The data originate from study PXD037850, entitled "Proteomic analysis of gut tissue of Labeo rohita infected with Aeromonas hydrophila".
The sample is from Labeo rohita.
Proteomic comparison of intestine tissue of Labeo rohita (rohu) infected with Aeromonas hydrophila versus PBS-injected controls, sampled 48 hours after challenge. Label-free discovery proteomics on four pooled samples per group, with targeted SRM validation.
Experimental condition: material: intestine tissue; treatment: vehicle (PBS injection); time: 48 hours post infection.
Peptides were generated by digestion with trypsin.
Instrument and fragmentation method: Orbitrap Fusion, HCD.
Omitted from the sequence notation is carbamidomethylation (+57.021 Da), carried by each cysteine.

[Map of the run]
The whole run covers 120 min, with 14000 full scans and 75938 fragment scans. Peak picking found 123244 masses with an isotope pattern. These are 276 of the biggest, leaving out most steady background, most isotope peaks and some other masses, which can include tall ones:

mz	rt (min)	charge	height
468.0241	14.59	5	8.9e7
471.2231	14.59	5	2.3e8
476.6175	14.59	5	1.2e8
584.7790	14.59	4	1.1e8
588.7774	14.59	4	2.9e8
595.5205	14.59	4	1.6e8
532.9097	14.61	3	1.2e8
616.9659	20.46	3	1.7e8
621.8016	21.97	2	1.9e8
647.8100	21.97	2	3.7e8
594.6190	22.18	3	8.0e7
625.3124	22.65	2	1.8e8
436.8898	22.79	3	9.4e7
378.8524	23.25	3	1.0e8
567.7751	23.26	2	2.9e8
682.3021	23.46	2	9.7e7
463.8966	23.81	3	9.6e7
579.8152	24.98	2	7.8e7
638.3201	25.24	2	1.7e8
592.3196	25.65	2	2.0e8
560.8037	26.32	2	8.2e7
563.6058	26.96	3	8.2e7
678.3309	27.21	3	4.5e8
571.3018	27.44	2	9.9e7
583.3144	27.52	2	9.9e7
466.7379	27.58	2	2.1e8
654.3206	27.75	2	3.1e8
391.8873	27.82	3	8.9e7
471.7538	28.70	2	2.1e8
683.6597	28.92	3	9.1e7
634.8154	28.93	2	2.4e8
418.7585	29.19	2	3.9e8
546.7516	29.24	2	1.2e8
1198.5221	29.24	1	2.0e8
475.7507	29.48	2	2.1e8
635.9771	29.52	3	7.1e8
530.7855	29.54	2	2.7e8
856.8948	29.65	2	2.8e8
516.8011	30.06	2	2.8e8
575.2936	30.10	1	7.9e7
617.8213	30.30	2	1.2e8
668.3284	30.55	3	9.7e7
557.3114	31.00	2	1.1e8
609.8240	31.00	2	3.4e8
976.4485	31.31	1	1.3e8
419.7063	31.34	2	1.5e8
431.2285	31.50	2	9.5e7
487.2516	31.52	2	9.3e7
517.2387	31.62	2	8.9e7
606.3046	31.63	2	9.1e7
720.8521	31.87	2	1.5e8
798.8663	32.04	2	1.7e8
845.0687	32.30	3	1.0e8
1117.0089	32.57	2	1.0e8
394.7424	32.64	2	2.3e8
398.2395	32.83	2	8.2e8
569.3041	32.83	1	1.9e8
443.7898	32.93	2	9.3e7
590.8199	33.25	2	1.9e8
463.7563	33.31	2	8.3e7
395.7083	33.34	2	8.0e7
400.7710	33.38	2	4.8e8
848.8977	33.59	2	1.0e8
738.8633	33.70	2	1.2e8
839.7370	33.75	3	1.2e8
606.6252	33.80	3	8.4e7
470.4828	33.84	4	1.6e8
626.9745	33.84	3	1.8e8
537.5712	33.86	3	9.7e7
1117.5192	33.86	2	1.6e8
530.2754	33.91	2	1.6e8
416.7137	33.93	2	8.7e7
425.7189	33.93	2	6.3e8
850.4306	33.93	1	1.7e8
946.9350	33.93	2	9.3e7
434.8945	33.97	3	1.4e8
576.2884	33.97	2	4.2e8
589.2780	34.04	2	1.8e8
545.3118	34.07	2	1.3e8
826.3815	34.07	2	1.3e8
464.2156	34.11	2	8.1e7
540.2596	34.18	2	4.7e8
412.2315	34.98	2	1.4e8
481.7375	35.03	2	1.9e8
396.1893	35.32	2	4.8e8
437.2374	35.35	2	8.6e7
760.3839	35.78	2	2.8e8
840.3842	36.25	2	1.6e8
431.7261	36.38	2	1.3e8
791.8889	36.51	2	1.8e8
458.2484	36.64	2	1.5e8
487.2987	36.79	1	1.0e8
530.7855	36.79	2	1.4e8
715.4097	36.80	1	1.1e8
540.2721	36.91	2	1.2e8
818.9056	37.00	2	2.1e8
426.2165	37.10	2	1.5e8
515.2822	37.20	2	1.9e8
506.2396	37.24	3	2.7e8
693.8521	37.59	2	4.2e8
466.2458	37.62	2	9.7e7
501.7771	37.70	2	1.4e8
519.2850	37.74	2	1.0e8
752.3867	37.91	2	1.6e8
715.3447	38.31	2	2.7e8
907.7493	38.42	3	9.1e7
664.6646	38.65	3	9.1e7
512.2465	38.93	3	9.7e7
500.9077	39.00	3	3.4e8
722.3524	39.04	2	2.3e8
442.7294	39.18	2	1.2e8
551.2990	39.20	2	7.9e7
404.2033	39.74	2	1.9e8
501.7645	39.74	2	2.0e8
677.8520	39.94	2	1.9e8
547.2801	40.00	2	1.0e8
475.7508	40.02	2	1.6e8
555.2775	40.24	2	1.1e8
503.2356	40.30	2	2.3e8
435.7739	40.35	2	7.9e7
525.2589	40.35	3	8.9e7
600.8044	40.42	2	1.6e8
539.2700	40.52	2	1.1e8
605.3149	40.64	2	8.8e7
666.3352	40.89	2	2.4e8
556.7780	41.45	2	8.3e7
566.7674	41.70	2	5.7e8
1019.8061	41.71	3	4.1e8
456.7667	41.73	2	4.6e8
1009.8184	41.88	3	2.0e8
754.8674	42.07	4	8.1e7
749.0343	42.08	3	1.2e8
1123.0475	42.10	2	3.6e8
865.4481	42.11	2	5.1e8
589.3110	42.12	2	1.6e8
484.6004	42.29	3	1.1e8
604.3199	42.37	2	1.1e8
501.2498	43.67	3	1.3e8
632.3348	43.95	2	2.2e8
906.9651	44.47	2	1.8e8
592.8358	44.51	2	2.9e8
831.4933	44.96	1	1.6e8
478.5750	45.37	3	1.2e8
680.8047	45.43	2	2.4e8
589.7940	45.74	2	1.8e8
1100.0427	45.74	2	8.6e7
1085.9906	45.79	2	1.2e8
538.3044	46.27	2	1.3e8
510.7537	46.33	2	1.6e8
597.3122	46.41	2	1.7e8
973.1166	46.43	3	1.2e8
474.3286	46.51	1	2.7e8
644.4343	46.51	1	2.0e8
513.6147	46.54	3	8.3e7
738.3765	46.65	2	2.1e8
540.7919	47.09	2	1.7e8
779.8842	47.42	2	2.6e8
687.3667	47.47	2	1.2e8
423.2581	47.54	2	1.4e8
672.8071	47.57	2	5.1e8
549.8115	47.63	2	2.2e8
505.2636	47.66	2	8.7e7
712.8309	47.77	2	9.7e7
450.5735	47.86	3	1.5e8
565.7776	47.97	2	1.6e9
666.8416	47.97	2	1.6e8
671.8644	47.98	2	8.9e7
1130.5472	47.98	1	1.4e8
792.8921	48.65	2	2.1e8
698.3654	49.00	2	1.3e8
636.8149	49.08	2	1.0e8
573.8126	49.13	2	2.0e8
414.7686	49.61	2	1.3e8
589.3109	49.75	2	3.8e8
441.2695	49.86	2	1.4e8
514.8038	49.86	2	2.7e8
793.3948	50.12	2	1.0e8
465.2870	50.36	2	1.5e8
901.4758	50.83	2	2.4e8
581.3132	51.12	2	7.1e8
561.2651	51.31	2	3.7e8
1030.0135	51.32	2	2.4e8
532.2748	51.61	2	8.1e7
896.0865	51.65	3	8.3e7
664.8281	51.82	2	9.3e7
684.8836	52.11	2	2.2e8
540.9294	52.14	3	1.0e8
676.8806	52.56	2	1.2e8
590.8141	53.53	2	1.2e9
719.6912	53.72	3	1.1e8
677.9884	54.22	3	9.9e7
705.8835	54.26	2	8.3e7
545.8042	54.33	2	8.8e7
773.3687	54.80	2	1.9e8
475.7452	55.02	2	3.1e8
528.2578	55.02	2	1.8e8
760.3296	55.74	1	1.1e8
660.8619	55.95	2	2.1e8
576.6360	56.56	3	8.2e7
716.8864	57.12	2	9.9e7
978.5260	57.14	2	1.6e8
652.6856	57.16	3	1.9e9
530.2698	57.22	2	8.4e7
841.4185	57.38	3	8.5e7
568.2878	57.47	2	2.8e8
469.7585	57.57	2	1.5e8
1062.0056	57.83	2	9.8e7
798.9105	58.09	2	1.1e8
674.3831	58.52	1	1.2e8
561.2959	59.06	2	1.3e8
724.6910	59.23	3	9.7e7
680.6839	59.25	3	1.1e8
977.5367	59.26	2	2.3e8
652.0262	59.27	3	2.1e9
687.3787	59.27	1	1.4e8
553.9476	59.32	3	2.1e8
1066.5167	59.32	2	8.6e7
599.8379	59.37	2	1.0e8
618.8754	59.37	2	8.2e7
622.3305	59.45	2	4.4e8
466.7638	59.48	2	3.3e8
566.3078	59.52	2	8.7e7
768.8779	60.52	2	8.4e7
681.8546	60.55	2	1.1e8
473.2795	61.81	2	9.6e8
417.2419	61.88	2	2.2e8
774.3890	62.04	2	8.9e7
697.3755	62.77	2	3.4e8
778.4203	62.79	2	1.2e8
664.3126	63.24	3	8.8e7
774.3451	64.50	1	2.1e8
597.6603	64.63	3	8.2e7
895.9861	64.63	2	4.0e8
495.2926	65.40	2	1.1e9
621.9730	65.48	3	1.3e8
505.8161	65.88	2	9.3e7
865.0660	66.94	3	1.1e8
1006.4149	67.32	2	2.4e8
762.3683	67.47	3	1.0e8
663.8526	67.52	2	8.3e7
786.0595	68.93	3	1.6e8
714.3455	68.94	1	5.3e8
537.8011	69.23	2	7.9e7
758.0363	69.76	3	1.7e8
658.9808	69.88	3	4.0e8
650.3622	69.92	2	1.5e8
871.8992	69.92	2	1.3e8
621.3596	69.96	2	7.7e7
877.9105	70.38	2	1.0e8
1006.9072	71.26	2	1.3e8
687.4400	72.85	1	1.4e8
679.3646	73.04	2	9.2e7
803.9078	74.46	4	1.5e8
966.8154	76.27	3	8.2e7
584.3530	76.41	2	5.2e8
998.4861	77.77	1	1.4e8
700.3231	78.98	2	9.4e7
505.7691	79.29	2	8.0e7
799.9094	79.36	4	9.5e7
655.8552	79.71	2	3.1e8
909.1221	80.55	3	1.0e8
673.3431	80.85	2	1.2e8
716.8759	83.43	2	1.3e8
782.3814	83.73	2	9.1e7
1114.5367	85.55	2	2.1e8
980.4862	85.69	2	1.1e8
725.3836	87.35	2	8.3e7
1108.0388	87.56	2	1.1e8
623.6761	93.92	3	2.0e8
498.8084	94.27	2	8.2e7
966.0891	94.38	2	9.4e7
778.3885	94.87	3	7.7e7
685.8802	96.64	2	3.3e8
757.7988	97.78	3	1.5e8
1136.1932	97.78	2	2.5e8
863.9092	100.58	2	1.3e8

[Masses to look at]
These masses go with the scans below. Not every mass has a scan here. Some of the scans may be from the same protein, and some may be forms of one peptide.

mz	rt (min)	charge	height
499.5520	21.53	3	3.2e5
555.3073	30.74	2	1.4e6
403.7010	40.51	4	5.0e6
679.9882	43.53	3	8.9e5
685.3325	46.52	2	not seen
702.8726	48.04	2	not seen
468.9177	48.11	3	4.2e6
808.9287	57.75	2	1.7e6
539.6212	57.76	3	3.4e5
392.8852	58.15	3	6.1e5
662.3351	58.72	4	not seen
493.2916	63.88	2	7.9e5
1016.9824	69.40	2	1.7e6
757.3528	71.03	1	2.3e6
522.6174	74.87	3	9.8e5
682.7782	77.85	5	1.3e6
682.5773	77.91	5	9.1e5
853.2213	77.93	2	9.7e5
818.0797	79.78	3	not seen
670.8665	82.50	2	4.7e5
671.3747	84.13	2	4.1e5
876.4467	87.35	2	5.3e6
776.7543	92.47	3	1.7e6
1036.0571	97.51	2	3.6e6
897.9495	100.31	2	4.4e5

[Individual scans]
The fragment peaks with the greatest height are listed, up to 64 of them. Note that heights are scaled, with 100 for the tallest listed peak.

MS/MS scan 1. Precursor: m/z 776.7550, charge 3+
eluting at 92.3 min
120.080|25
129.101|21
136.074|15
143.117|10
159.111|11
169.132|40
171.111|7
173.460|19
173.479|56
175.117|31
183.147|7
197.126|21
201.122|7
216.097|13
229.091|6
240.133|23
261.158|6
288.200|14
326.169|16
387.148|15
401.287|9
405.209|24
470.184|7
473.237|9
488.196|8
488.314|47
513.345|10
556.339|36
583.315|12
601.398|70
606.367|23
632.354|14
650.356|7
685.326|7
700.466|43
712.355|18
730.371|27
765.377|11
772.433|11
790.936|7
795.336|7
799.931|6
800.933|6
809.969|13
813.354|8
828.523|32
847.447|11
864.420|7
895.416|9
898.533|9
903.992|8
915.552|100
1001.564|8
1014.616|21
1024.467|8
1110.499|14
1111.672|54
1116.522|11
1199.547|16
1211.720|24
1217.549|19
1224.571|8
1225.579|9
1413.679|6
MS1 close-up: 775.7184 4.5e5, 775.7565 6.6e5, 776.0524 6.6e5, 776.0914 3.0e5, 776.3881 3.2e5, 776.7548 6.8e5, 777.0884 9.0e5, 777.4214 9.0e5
Peptide: EKFPVEPSSDTPVSQVLSLIR
How sure: 99%
From: Lipase maturation factor (H4Q32_021820, A0ABQ8MSD2)
Explained peaks: 175.117 = y1, 288.200 = y2, 401.287 = y3, 488.314 = y4, 601.398 = y5, 700.466 = y6, 828.523 = y7, 915.552 = y8, 1014.616 = y9, 1111.672 = y10, 556.339 = y10 2+, 799.931 = y15 2+, 405.209 = b3, 730.371 = b6, 1217.549 = b11, 1413.679 = b13, 864.420 = b16 2+, 898.533 = y8-NH3, 790.936 = y15-H2O 2+, 240.133 = b2-H2O, 583.315 = b5-H2O, 712.355 = b6-H2O, 1199.547 = b11-H2O, 169.132 = internal PV-CO, 197.126 = internal PV, 201.122 = internal LS, 216.097 = internal SQ, 326.169 = internal PVE, 387.148 = internal PSSD, 473.237 = internal FPVE, 488.196 = internal PSSDT, 120.080 = Imm-F

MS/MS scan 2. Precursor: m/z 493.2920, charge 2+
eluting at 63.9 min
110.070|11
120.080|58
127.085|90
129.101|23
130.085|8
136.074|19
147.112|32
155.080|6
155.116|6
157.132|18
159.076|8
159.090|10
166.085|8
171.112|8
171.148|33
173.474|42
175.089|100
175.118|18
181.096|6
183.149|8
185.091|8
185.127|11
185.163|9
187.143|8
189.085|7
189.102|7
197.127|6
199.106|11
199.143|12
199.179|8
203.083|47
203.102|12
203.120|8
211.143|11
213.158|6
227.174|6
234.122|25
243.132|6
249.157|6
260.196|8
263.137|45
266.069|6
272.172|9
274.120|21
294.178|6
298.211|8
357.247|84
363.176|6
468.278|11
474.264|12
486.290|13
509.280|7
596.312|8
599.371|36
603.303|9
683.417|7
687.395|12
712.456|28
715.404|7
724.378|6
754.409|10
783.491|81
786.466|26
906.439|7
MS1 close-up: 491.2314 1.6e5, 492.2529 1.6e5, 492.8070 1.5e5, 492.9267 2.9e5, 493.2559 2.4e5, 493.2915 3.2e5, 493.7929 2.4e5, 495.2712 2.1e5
Peptide: AMAILEPLK
How sure: 99%
From: glutamine--tRNA ligase (H4Q32_006782, A0ABQ8MEA6)
Explained peaks: 147.112 = y1, 260.196 = y2, 357.247 = y3, 486.290 = y4, 599.371 = y5, 712.456 = y6, 783.491 = y7, 203.083 = b2, 274.120 = b3, 129.101 = y1-H2O, 130.085 = y1-NH3, 468.278 = y4-H2O, 175.089 = a2, 298.211 = internal AIL

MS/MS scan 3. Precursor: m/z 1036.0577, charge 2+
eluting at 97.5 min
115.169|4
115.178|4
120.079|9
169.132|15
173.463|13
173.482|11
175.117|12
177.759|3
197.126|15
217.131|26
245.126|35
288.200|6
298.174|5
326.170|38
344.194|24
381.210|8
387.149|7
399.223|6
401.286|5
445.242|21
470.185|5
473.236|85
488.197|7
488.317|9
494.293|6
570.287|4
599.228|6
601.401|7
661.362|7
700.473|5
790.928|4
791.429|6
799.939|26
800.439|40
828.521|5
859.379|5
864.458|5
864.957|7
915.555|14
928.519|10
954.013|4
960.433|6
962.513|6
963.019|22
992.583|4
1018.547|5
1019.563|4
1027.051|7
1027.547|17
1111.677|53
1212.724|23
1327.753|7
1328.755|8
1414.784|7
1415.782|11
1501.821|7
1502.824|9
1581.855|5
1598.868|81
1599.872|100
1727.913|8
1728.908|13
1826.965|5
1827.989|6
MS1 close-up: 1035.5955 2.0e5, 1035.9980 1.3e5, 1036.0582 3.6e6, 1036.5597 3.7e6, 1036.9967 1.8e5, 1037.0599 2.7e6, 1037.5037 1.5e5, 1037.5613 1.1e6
Compared with scan 1, this peptide measures about 257.14 Da lighter. Shared peaks include that scan's y3, y4, y5, y6, y7, y8, y10 and y15 2+. Shifted by that mass: scan 1's b6 to 473.236 (b4 here).
Peptide: FPVEPSSDTPVSQVLSLIR
How sure: 99%
From: Lipase maturation factor (H4Q32_021820, A0ABQ8MSD2)
Explained peaks: 175.117 = y1, 288.200 = y2, 401.286 = y3, 488.317 = y4, 601.401 = y5, 700.473 = y6, 828.521 = y7, 915.555 = y8, 1111.677 = y10, 1212.724 = y11, 1327.753 = y12, 1414.784 = y13, 1501.821 = y14, 1598.868 = y15, 799.939 = y15 2+, 1727.913 = y16, 864.458 = y16 2+, 1826.965 = y17, 962.513 = y18 2+, 245.126 = b2, 344.194 = b3, 473.236 = b4, 570.287 = b5, 859.379 = b8, 960.433 = b9, 1581.855 = y15-NH3, 790.928 = y15-H2O 2+, 791.429 = y15-NH3 2+, 954.013 = y18-NH3 2+, 217.131 = a2, 445.242 = a4, 1027.051 = prec-H2O 2+, 1027.547 = prec-NH3 2+, 169.132 = internal PV-CO, 197.126 = internal PV, 298.174 = internal TPV, 326.170 = internal PVE, 387.149 = internal PSSD, 488.197 = internal PSSDT, 120.079 = Imm-F, 800.439 = y15 2+ isotope, 864.957 = y16 2+ isotope, 1328.755 = y12 isotope, 1415.782 = y13 isotope, 1502.824 = y14 isotope, 1599.872 = y15 isotope, 1728.908 = y16 isotope

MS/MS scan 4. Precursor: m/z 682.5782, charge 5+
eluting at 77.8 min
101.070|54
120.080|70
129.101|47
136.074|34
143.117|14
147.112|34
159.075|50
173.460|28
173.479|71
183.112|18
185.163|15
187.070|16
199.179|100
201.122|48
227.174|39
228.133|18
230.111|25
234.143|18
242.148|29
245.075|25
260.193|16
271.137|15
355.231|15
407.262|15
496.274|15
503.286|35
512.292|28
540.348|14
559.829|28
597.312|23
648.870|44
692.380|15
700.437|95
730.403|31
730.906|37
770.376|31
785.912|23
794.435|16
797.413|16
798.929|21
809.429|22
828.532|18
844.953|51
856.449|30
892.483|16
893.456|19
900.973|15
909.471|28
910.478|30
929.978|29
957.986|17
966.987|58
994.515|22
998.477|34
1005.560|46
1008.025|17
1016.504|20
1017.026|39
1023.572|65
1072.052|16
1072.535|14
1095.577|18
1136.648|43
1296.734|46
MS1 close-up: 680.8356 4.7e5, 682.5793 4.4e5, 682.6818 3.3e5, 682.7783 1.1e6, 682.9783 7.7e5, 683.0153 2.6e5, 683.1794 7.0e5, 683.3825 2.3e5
Peptide: LLQGKPEVASLLQVDETQYPFSHKPPVFIK
How sure: 99%
From: Lipase maturation factor (H4Q32_021820, A0ABQ8MSD2)
Explained peaks: 147.112 = y1, 260.193 = y2, 407.262 = y3, 700.437 = y6, 828.532 = y7, 1296.734 = y11, 648.870 = y11 2+, 730.403 = y12 2+, 794.435 = y13 2+, 844.953 = y14 2+, 909.471 = y15 2+, 966.987 = y16 2+, 227.174 = b2, 355.231 = b3, 540.348 = b5, 1023.572 = b10, 512.292 = b10 2+, 1136.648 = b11, 129.101 = y1-H2O, 785.912 = y13-NH3 2+, 900.973 = y15-NH3 2+, 957.986 = y16-H2O 2+, 1072.052 = y18-NH3 2+, 1005.560 = b10-H2O, 503.286 = b10-H2O 2+, 559.829 = b11-H2O 2+, 199.179 = a2, 159.075 = internal AS, 183.112 = internal SL-H2O, 201.122 = internal SL, 228.133 = internal QV, 230.111 = internal TQ, 242.148 = internal LQ, 245.075 = internal DE, 597.312 = internal PFSHK, 101.070 = Imm-Q, 120.080 = Imm-F, 136.074 = Imm-Y, 730.906 = y12 2+ isotope

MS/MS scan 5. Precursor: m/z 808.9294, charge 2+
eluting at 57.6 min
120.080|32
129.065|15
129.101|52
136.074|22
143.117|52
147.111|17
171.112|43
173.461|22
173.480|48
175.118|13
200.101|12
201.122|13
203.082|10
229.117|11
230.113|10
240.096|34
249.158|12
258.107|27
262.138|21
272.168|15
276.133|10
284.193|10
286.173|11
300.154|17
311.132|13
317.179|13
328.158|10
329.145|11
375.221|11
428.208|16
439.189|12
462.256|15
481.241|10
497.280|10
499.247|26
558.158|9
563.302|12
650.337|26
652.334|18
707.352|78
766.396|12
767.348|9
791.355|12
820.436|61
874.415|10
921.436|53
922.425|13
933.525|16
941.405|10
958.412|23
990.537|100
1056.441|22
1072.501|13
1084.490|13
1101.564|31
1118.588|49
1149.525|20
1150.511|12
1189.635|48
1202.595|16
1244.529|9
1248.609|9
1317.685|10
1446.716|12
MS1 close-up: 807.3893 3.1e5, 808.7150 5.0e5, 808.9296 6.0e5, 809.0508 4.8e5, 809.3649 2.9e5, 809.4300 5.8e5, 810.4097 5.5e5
Peptide: AVEQAQGLLGSTSIDK
How sure: 99%
From: glutamine--tRNA ligase (H4Q32_006782, A0ABQ8MEA6)
Explained peaks: 147.111 = y1, 262.138 = y2, 375.221 = y3, 462.256 = y4, 563.302 = y5, 650.337 = y6, 707.352 = y7, 820.436 = y8, 933.525 = y9, 990.537 = y10, 1118.588 = y11, 1189.635 = y12, 1317.685 = y13, 1446.716 = y14, 171.112 = b2, 300.154 = b3, 428.208 = b4, 499.247 = b5, 129.101 = y1-H2O, 1101.564 = y11-NH3, 481.241 = b5-H2O, 143.117 = a2, 200.101 = internal QA, 201.122 = internal SI, 229.117 = internal VE, 230.113 = internal EQ-CO, 240.096 = internal EQ-H2O, 258.107 = internal EQ, 284.193 = internal GLL, 311.132 = internal EQA-H2O, 328.158 = internal QAQ, 329.145 = internal EQA

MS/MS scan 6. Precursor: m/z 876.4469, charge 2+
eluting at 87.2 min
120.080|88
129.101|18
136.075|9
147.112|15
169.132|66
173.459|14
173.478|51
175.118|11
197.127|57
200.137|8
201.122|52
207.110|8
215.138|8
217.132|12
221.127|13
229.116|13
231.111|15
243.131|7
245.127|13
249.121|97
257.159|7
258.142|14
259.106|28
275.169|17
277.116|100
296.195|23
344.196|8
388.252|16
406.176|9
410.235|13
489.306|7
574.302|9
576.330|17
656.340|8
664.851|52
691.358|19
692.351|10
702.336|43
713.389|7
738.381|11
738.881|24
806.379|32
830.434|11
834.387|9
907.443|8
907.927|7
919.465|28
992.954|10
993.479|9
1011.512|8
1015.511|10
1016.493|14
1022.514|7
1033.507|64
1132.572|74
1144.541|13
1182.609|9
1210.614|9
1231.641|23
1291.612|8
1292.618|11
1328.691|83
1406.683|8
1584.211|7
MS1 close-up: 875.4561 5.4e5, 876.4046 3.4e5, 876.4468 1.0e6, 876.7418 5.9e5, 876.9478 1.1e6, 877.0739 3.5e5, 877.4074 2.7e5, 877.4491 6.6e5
Peptide: EFFPVVNLDDSTLQK
How sure: 99%
From: Lipase maturation factor (H4Q32_021820, A0ABQ8MSD2)
Explained peaks: 147.112 = y1, 275.169 = y2, 388.252 = y3, 576.330 = y5, 691.358 = y6, 806.379 = y7, 919.465 = y8, 1033.507 = y9, 1132.572 = y10, 1231.641 = y11, 1328.691 = y12, 664.851 = y12 2+, 738.381 = y13 2+, 277.116 = b2, 129.101 = y1-H2O, 257.159 = y2-H2O, 258.142 = y2-NH3, 656.340 = y12-NH3 2+, 259.106 = b2-H2O, 406.176 = b3-H2O, 249.121 = a2, 169.132 = internal PV-CO, 197.127 = internal PV, 201.122 = internal LD-CO, 215.138 = internal TL, 217.132 = internal FP-CO, 229.116 = internal LD, 245.127 = internal FP, 296.195 = internal PVV, 344.196 = internal FPV, 410.235 = internal PVVN, 120.080 = Imm-F

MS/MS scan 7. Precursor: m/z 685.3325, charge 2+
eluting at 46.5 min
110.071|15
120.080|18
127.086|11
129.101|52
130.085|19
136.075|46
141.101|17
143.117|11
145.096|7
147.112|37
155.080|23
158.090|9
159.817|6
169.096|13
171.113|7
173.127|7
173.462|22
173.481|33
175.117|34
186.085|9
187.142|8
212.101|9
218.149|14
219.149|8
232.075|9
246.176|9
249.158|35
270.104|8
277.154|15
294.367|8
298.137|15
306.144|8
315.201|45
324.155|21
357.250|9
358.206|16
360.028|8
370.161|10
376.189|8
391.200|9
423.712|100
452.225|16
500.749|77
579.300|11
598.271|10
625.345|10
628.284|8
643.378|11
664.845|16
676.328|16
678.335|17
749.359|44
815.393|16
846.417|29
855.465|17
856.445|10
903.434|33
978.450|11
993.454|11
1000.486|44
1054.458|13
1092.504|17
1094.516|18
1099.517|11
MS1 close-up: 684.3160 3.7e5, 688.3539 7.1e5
Peptide: LYNYHFTDPAK as its M+1 isotope
How sure: 99%
From: Lipase maturation factor (H4Q32_021820, A0ABQ8MSD2)
Explained peaks: 147.112 = y1, 218.149 = y2, 315.201 = y3, 678.335 = y6, 815.393 = y7, 978.450 = y8, 1092.504 = y9, 628.284 = y10 2+, 277.154 = b2, 391.200 = b3, 1054.458 = b8, 129.101 = y1-H2O, 130.085 = y1-NH3, 249.158 = a2, 676.328 = prec-NH3 2+, 110.071 = Imm-H, 120.080 = Imm-F, 136.075 = Imm-Y

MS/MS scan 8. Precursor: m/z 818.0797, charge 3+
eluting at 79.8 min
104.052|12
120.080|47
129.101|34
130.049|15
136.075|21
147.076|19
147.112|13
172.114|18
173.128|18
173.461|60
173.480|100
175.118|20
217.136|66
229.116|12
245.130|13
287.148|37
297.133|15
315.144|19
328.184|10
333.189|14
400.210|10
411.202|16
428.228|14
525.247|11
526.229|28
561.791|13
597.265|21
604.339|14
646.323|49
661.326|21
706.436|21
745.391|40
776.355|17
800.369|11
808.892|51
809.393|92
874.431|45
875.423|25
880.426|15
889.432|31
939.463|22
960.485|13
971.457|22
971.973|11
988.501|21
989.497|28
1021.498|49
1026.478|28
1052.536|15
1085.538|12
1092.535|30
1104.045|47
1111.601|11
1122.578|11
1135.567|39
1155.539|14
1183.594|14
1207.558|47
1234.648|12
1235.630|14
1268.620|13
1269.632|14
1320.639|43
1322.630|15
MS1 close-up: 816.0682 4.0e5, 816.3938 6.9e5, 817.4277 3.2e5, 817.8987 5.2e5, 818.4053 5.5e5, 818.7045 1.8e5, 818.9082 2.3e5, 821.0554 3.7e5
Peptide: MISAEGRPEIVLEGSYDGLTWK as its M+1 isotope
How sure: 90%
From: Lipase maturation factor (H4Q32_021820, A0ABQ8MSD2)
Explained peaks: 147.112 = y1, 333.189 = y2, 604.339 = y5, 1026.478 = y9, 1155.539 = y10, 1268.620 = y11, 960.485 = y17 2+, 1104.045 = y20 2+, 245.130 = b2, 971.457 = b9, 1183.594 = b11, 129.101 = y1-H2O, 217.136 = a2, 104.052 = Imm-M, 136.075 = Imm-Y, 1269.632 = y11 isotope

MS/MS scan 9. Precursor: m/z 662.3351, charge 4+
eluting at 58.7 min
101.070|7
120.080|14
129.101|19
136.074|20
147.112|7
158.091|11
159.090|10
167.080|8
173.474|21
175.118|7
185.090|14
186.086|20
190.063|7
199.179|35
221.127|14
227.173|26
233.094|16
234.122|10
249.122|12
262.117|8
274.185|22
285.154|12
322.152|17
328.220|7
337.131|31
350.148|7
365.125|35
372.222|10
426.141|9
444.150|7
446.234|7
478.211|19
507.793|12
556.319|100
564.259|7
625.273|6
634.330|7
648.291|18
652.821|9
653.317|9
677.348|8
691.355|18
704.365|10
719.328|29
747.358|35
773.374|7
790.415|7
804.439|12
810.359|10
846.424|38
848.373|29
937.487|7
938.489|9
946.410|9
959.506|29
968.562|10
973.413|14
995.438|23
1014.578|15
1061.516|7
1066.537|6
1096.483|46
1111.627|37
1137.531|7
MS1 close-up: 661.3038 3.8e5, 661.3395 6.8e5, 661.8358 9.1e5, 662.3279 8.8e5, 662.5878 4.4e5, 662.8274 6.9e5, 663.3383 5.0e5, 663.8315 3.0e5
Peptide: EMNSMYKPGNVNAVPPIIGPHQPR
How sure: 90%
From: Lipase maturation factor (H4Q32_021820, A0ABQ8MSD2)
Explained peaks: 175.118 = y1, 634.330 = y5, 691.355 = y6, 804.439 = y7, 1014.578 = y9, 507.793 = y9 2+, 1111.627 = y10, 556.319 = y10 2+, 158.091 = y1-NH3, 444.150 = b4-H2O, 233.094 = a2, 285.154 = internal VNA, 446.234 = internal YKPG, 101.070 = Imm-Q, 136.074 = Imm-Y

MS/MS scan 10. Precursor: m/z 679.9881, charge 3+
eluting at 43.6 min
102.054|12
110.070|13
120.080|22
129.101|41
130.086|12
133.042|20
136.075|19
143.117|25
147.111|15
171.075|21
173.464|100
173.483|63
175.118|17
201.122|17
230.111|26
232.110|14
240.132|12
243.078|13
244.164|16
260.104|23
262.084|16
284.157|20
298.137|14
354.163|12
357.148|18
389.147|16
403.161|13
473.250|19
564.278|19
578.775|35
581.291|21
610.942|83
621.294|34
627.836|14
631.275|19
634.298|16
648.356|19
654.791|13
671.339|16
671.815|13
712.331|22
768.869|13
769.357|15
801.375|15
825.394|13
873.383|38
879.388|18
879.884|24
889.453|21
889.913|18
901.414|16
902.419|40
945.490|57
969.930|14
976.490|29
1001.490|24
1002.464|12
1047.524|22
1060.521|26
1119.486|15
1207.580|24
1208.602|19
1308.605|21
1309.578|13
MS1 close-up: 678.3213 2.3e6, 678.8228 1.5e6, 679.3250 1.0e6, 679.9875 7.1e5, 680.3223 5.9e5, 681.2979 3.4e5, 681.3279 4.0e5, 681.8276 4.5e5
Peptide: VCELEVTCASSDSVEKPK
How sure: 99%
From: glutamine--tRNA ligase (H4Q32_006782, A0ABQ8MEA6)
Explained peaks: 147.111 = y1, 244.164 = y2, 889.453 = y8, 976.490 = y9, 1047.524 = y10, 1308.605 = y12, 654.791 = y12 2+, 768.869 = y14 2+, 825.394 = y15 2+, 889.913 = y16 2+, 969.930 = y17 2+, 260.104 = b2, 389.147 = b3, 631.275 = b5, 129.101 = y1-H2O, 130.086 = y1-NH3, 712.331 = b6-H2O, 232.110 = a2, 403.161 = internal CEL, 102.054 = Imm-E, 133.042 = Imm-C(cam)

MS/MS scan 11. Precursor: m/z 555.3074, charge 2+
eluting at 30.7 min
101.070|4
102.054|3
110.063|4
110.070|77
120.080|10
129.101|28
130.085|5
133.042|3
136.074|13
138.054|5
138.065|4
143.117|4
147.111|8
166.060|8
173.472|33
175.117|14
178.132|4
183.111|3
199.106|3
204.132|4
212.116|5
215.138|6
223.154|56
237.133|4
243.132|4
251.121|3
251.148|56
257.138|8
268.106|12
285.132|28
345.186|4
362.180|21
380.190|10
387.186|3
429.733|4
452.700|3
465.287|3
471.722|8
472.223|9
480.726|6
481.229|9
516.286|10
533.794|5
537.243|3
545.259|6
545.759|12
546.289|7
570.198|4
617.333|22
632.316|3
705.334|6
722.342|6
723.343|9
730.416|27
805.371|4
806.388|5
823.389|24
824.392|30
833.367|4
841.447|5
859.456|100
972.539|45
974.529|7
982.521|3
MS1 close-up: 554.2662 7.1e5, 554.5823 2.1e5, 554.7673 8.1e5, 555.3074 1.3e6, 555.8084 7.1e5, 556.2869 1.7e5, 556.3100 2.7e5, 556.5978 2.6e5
Peptide: HLEITGGQVR
How sure: 99%
From: glutamine--tRNA ligase (H4Q32_006782, A0ABQ8MEA6)
Explained peaks: 175.117 = y1, 516.286 = y5, 617.333 = y6, 730.416 = y7, 859.456 = y8, 972.539 = y9, 251.148 = b2, 380.190 = b3, 841.447 = y8-H2O, 362.180 = b3-H2O, 223.154 = a2, 215.138 = internal IT, 243.132 = internal LE, 101.070 = Imm-Q, 102.054 = Imm-E, 110.070 = Imm-H

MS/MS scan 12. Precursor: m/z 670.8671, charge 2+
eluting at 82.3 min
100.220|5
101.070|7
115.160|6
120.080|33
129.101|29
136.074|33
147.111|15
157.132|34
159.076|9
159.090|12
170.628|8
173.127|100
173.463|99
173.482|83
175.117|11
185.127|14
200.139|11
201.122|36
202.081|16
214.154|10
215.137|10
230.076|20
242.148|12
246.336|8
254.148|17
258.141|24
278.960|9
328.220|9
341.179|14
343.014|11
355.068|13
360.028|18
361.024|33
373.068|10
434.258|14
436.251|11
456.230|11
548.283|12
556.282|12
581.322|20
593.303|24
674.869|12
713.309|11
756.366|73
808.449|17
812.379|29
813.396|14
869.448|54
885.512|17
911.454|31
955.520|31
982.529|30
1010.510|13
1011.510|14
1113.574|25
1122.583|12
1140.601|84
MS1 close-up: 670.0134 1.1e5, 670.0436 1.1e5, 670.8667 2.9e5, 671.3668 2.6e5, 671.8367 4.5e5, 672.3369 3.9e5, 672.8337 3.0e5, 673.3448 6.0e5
Peptide: TVGTLLYSMVTR
How sure: 99%
From: glutamine--tRNA ligase (H4Q32_006782, A0ABQ8MEA6)
Explained peaks: 175.117 = y1, 593.303 = y5, 756.366 = y6, 869.448 = y7, 982.529 = y8, 1140.601 = y10, 201.122 = b2, 258.141 = b3, 1122.583 = y10-H2O, 341.179 = b4-H2O, 173.127 = a2, 328.220 = internal TLL, 136.074 = Imm-Y

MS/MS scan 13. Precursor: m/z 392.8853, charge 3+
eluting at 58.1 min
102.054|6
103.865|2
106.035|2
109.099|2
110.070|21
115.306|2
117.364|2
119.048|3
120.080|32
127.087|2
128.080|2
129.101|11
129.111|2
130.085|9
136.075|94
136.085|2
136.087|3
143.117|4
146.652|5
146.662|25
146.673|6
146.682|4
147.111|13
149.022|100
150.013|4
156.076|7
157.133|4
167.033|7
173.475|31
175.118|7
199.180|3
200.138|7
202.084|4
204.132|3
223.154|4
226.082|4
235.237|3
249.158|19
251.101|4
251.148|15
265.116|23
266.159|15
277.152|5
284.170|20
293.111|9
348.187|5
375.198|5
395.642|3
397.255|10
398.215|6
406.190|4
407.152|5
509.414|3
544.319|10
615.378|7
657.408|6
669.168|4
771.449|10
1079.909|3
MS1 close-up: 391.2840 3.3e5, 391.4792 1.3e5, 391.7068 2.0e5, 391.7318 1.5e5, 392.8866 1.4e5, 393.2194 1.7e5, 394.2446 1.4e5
Peptide: LYENLFLHK
How sure: 99%
From: glutamine--tRNA ligase (H4Q32_006782, A0ABQ8MEA6)
Explained peaks: 147.111 = y1, 284.170 = y2, 397.255 = y3, 544.319 = y4, 657.408 = y5, 771.449 = y6, 277.152 = b2, 406.190 = b3, 129.101 = y1-H2O, 130.085 = y1-NH3, 266.159 = y2-H2O, 249.158 = a2, 375.198 = internal NLF, 398.215 = internal FLH, 407.152 = internal YEN, 102.054 = Imm-E, 110.070 = Imm-H, 120.080 = Imm-F, 136.075 = Imm-Y

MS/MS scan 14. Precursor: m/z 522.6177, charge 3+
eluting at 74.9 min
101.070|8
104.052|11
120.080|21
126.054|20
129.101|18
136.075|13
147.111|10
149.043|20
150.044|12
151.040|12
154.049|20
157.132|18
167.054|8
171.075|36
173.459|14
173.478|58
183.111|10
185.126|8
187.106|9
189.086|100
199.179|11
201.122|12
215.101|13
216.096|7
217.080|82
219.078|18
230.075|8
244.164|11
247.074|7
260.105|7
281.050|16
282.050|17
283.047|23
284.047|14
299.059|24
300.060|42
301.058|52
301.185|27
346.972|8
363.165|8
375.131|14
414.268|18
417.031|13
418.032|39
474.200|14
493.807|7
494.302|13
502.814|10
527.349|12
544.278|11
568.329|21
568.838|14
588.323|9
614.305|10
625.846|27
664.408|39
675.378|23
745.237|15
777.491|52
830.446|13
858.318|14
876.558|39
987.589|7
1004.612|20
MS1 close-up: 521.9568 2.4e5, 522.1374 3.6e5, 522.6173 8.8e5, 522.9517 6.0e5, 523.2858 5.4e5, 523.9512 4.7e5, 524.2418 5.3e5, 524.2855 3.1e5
Peptide: SEVDMQVLHLLGPK
How sure: 99%
From: glutamine--tRNA ligase (H4Q32_006782, A0ABQ8MEA6)
Explained peaks: 147.111 = y1, 244.164 = y2, 301.185 = y3, 414.268 = y4, 527.349 = y5, 664.408 = y6, 777.491 = y7, 876.558 = y8, 1004.612 = y9, 502.814 = y9 2+, 568.329 = y10 2+, 625.846 = y11 2+, 675.378 = y12 2+, 217.080 = b2, 129.101 = y1-H2O, 987.589 = y9-NH3, 494.302 = y9-NH3 2+, 189.086 = a2, 187.106 = internal VD-CO, 215.101 = internal VD, 219.078 = internal DM-CO, 247.074 = internal DM, 260.105 = internal MQ, 375.131 = internal DMQ, 474.200 = internal VDMQ, 101.070 = Imm-Q, 104.052 = Imm-M

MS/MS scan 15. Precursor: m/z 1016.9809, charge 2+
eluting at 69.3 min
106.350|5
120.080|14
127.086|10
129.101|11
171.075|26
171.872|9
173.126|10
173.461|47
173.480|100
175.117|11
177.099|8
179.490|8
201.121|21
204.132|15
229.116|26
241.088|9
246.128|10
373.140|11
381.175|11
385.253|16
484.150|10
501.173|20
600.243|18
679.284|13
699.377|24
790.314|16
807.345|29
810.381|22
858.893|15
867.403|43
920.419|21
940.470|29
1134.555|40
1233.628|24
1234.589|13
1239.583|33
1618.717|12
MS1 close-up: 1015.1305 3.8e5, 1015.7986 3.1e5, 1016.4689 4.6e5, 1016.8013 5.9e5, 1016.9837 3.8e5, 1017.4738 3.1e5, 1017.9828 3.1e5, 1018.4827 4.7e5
Peptide: unknown

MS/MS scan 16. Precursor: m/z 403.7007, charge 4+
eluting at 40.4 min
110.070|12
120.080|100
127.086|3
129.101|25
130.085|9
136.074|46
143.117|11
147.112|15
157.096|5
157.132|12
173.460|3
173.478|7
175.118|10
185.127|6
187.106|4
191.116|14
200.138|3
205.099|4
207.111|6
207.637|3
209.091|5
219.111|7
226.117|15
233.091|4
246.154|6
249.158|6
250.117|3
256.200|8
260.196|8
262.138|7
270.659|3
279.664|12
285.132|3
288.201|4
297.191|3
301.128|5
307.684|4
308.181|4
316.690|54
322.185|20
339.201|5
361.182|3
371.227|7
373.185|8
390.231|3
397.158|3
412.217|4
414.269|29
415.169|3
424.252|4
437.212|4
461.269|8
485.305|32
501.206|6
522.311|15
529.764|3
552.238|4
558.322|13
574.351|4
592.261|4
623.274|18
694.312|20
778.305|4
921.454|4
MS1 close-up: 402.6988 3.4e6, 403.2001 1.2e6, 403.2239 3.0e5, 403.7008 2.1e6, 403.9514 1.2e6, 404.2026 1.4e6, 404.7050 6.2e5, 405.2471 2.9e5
Peptide: LYNYHFTDPAKDK
How sure: 99%
From: Lipase maturation factor (H4Q32_021820, A0ABQ8MSD2)
Explained peaks: 147.112 = y1, 262.138 = y2, 390.231 = y3, 461.269 = y4, 558.322 = y5, 279.664 = y5 2+, 921.454 = y8, 529.764 = y9 2+, 129.101 = y1-H2O, 130.085 = y1-NH3, 187.106 = y3-NH3 2+, 270.659 = y5-H2O 2+, 373.185 = b3-H2O, 249.158 = a2, 297.191 = internal PAK, 412.217 = internal DPAK, 415.169 = internal NYH, 501.206 = internal HFTD, 110.070 = Imm-H, 120.080 = Imm-F, 136.074 = Imm-Y

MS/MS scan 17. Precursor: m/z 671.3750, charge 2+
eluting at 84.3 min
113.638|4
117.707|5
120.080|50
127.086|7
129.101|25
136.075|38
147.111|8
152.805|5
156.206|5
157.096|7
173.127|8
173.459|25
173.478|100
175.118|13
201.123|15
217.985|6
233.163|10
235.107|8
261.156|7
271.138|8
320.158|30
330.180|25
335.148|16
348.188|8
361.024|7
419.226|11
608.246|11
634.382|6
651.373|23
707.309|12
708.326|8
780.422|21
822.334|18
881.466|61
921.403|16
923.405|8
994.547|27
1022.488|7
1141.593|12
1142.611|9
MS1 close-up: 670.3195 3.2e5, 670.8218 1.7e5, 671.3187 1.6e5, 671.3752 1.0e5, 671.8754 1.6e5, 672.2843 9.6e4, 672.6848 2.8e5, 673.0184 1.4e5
Peptide: LSFLTEYIVTR
How sure: 99%
From: glutamine--tRNA ligase (H4Q32_006782, A0ABQ8MEA6)
Explained peaks: 175.118 = y1, 651.373 = y5, 780.422 = y6, 881.466 = y7, 994.547 = y8, 201.123 = b2, 348.188 = b3, 330.180 = b3-H2O, 173.127 = a2, 233.163 = internal FL-CO, 235.107 = internal SF, 261.156 = internal FL, 120.080 = Imm-F, 136.075 = Imm-Y

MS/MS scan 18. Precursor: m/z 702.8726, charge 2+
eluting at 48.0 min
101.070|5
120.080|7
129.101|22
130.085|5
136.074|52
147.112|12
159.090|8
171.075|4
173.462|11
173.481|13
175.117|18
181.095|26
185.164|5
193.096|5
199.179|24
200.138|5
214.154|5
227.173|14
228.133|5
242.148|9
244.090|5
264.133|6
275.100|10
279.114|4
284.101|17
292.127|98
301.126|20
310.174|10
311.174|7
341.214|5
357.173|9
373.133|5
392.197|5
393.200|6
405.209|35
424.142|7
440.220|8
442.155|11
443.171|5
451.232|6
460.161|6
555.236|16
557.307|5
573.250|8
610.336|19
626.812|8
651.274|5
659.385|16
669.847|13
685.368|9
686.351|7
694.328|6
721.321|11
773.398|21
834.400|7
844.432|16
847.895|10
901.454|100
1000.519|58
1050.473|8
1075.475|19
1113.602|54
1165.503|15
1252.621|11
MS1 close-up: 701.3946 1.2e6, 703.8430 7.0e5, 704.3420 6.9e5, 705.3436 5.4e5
Peptide: YQLVGAYGIQHR
How sure: 99%
From: Lipase maturation factor (H4Q32_021820, A0ABQ8MSD2)
Explained peaks: 175.117 = y1, 610.336 = y5, 773.398 = y6, 844.432 = y7, 901.454 = y8, 451.232 = y8 2+, 1000.519 = y9, 1113.602 = y10, 557.307 = y10 2+, 292.127 = b2, 405.209 = b3, 275.100 = b2-NH3, 834.400 = b8-H2O, 264.133 = a2, 214.154 = internal QL-CO, 228.133 = internal VGA, 242.148 = internal QL, 341.214 = internal QLV, 101.070 = Imm-Q, 136.074 = Imm-Y

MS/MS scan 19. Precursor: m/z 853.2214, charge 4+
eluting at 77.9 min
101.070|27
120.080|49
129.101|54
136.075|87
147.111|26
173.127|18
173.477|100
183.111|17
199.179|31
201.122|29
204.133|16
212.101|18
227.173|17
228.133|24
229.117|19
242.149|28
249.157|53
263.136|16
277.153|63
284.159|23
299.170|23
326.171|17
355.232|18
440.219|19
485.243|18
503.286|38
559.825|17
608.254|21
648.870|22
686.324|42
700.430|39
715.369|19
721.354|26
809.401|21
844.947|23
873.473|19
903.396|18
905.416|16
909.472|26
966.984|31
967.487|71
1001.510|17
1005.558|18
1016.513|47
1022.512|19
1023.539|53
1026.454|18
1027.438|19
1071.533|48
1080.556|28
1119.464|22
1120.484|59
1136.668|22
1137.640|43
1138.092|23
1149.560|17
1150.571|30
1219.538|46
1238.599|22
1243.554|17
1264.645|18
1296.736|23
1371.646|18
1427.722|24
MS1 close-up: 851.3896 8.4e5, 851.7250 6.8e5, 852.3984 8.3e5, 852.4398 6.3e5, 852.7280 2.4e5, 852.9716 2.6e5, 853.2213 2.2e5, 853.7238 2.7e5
Peptide: LLQGKPEVASLLQVDETQYPFSHKPPVFIK as its M+1 isotope
How sure: 90%
From: Lipase maturation factor (H4Q32_021820, A0ABQ8MSD2)
Explained peaks: 147.111 = y1, 204.133 = y3 2+, 700.430 = y6, 1296.736 = y11, 648.870 = y11 2+, 844.947 = y14 2+, 909.472 = y15 2+, 966.984 = y16 2+, 1016.513 = y17 2+, 1080.556 = y18 2+, 227.173 = b2, 355.232 = b3, 1136.668 = b11, 1001.510 = b27 3+, 129.101 = y1-H2O, 1071.533 = y18-H2O 2+, 1005.558 = b10-H2O, 503.286 = b10-H2O 2+, 559.825 = b11-H2O 2+, 199.179 = a2, 299.170 = internal LQG, 101.070 = Imm-Q, 120.080 = Imm-F, 136.075 = Imm-Y, 967.487 = y16 2+ isotope

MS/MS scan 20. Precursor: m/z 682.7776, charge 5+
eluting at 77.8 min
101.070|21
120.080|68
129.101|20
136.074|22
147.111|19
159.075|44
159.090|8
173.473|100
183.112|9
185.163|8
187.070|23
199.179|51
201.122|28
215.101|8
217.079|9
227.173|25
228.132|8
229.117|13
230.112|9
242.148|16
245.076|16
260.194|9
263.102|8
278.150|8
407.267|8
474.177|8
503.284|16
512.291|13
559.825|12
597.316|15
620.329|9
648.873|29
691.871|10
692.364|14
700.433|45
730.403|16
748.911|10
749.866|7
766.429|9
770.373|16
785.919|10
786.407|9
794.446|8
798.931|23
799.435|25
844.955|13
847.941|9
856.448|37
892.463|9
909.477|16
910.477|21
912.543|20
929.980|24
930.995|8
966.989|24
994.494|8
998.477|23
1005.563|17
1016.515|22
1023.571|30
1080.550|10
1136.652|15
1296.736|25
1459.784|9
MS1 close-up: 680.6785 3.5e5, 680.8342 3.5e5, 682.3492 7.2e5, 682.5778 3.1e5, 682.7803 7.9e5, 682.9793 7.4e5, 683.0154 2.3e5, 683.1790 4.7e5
Peptide: LLQGKPEVASLLQVDETQYPFSHKPPVFIK as its M+1 isotope
How sure: 99%
From: Lipase maturation factor (H4Q32_021820, A0ABQ8MSD2)
Explained peaks: 147.111 = y1, 260.194 = y2, 407.267 = y3, 700.433 = y6, 1296.736 = y11, 648.873 = y11 2+, 1459.784 = y12, 730.403 = y12 2+, 844.955 = y14 2+, 909.477 = y15 2+, 966.989 = y16 2+, 1016.515 = y17 2+, 1080.550 = y18 2+, 227.173 = b2, 766.429 = b7, 1023.571 = b10, 512.291 = b10 2+, 1136.652 = b11, 129.101 = y1-H2O, 785.919 = y13-NH3 2+, 1005.563 = b10-H2O, 503.284 = b10-H2O 2+, 559.825 = b11-H2O 2+, 199.179 = a2, 159.075 = internal AS, 183.112 = internal SL-H2O, 201.122 = internal SL, 215.101 = internal VD, 217.079 = internal DE-CO, 228.132 = internal QV, 229.117 = internal EV, 230.112 = internal TQ, 242.148 = internal LQ, 245.076 = internal DE, 474.177 = internal DETQ, 597.316 = internal PEVASL, 101.070 = Imm-Q, 120.080 = Imm-F, 136.074 = Imm-Y

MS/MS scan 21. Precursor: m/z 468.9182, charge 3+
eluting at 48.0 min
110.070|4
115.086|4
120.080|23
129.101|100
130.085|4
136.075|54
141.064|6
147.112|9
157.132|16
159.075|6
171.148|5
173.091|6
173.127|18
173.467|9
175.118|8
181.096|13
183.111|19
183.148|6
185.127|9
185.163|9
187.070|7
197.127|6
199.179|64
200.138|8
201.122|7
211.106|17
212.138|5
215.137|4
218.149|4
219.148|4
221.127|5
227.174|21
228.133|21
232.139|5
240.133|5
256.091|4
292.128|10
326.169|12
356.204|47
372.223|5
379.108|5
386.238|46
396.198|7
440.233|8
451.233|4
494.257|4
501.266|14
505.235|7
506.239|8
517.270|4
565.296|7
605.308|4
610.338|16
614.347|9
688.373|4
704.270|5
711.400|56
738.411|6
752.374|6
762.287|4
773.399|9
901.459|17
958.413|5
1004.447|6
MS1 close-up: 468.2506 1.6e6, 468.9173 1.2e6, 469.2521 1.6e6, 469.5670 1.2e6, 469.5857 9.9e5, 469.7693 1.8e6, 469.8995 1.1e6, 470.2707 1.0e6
The same neutral mass as scan 18, at another charge and at about the same time. Shared peaks include that scan's b2, y1, y5, y6, y8 and y8 2+.
Peptide: YQLVGAYGIQHR
How sure: 99%
From: Lipase maturation factor (H4Q32_021820, A0ABQ8MSD2)
Explained peaks: 175.118 = y1, 440.233 = y3, 610.338 = y5, 773.399 = y6, 901.459 = y8, 451.233 = y8 2+, 292.128 = b2, 110.070 = Imm-H, 136.075 = Imm-Y

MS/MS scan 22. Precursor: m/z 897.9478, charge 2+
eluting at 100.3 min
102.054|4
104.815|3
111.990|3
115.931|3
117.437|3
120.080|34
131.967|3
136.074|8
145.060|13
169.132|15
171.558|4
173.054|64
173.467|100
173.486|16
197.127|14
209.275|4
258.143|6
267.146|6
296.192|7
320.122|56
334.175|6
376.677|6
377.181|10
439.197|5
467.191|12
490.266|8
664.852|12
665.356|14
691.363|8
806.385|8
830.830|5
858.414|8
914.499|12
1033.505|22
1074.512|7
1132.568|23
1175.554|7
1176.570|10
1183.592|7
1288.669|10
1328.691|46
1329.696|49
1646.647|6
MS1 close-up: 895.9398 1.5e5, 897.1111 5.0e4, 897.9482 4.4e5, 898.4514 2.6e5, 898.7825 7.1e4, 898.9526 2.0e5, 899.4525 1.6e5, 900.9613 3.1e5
Against scan 6, this peptide measures about 43.00 Da heavier. Recurring here: that scan's y6, y7, y9, y10, y12 and y12 2+. Shifted by that mass: scan 6's b2 to 320.122.
Peptide: (carb)-EFFPVVNLDDSTLQK
How sure: 90%
From: Lipase maturation factor (H4Q32_021820, A0ABQ8MSD2)
Explained peaks: 691.363 = y6, 806.385 = y7, 1033.505 = y9, 1132.568 = y10, 1328.691 = y12, 664.852 = y12 2+, 173.054 = b1, 320.122 = b2, 467.191 = b3, 258.143 = y2-NH3, 858.414 = b7-H2O, 145.060 = a1, 439.197 = a3, 169.132 = internal PV-CO, 197.127 = internal PV, 296.192 = internal PVV, 102.054 = Imm-E, 120.080 = Imm-F, 665.356 = y12 2+ isotope, 1329.696 = y12 isotope

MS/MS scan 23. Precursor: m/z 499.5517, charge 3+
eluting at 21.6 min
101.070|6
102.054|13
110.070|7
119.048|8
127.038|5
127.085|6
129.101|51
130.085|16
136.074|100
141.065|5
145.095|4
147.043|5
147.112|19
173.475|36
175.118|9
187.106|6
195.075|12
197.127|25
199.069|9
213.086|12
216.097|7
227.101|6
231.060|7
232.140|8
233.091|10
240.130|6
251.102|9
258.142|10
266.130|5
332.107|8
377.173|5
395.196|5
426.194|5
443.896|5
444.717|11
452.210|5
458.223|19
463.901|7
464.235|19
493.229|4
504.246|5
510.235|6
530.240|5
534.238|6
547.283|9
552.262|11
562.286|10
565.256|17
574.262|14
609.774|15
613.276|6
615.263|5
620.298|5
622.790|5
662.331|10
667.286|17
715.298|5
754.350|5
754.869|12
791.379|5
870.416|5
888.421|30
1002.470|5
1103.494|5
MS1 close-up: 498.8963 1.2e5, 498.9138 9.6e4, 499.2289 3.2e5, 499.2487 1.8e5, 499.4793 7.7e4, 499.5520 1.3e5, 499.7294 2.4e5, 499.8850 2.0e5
Peptide: YDDTNPEKEEEK
How sure: 99%
From: glutamine--tRNA ligase (H4Q32_006782, A0ABQ8MEA6)
Explained peaks: 147.112 = y1, 534.238 = y4, 662.331 = y5, 791.379 = y6, 888.421 = y7, 444.717 = y7 2+, 1002.470 = y8, 552.262 = y9 2+, 609.774 = y10 2+, 667.286 = y11 2+, 129.101 = y1-H2O, 130.085 = y1-NH3, 258.142 = y2-H2O, 870.416 = y7-H2O, 493.229 = y8-NH3 2+, 251.102 = a2, 332.107 = internal DDT, 613.276 = internal PEKEE, 102.054 = Imm-E, 136.074 = Imm-Y

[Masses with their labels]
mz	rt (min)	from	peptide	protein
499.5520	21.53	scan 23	YDDTNPEKEEEK	glutamine--tRNA ligase (A0ABQ8MEA6)
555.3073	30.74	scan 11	HLEITGGQVR	glutamine--tRNA ligase (A0ABQ8MEA6)
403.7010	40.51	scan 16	LYNYHFTDPAKDK	Lipase maturation factor (A0ABQ8MSD2)
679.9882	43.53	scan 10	VCELEVTCASSDSVEKPK	glutamine--tRNA ligase (A0ABQ8MEA6)
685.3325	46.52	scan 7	LYNYHFTDPAK as its M+1 isotope	Lipase maturation factor (A0ABQ8MSD2)
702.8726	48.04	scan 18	YQLVGAYGIQHR	Lipase maturation factor (A0ABQ8MSD2)
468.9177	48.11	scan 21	YQLVGAYGIQHR	Lipase maturation factor (A0ABQ8MSD2)
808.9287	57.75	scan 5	AVEQAQGLLGSTSIDK	glutamine--tRNA ligase (A0ABQ8MEA6)
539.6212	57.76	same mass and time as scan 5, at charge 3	AVEQAQGLLGSTSIDK	glutamine--tRNA ligase (A0ABQ8MEA6)
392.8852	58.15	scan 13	LYENLFLHK	glutamine--tRNA ligase (A0ABQ8MEA6)
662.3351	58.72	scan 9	EMNSMYKPGNVNAVPPIIGPHQPR	Lipase maturation factor (A0ABQ8MSD2)
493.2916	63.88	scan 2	AMAILEPLK	glutamine--tRNA ligase (A0ABQ8MEA6)
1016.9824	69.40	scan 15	no label	-
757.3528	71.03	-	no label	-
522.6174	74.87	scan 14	SEVDMQVLHLLGPK	glutamine--tRNA ligase (A0ABQ8MEA6)
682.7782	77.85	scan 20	LLQGKPEVASLLQVDETQYPFSHKPPVFIK as its M+1 isotope	Lipase maturation factor (A0ABQ8MSD2)
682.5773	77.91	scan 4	LLQGKPEVASLLQVDETQYPFSHKPPVFIK	Lipase maturation factor (A0ABQ8MSD2)
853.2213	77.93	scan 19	LLQGKPEVASLLQVDETQYPFSHKPPVFIK as its M+1 isotope	Lipase maturation factor (A0ABQ8MSD2)
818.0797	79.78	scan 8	MISAEGRPEIVLEGSYDGLTWK as its M+1 isotope	Lipase maturation factor (A0ABQ8MSD2)
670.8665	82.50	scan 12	TVGTLLYSMVTR	glutamine--tRNA ligase (A0ABQ8MEA6)
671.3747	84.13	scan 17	LSFLTEYIVTR	glutamine--tRNA ligase (A0ABQ8MEA6)
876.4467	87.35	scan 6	EFFPVVNLDDSTLQK	Lipase maturation factor (A0ABQ8MSD2)
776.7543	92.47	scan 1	EKFPVEPSSDTPVSQVLSLIR	Lipase maturation factor (A0ABQ8MSD2)
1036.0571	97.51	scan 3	FPVEPSSDTPVSQVLSLIR	Lipase maturation factor (A0ABQ8MSD2)
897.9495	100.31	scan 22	(carb)-EFFPVVNLDDSTLQK	Lipase maturation factor (A0ABQ8MSD2)

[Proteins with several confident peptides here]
- Scans 1, 3, 4, 6, 7, 8, 9, 16, 18, 19, 20, 21 and 22: 9 peptides of Lipase maturation factor (H4Q32_021820, A0ABQ8MSD2). These scans cover residues 431-488, 514-543, 546-558, 572-586 and 595-615 of its 700 residues.
- Scans 2, 5, 10, 11, 12, 13, 14, 17 and 23: 9 peptides of glutamine--tRNA ligase (H4Q32_006782, A0ABQ8MEA6). These scans cover residues 74-101, 108-118, 197-210, 271-280, 317-328, 583-591, 673-690 and 706-714 of its 748 residues.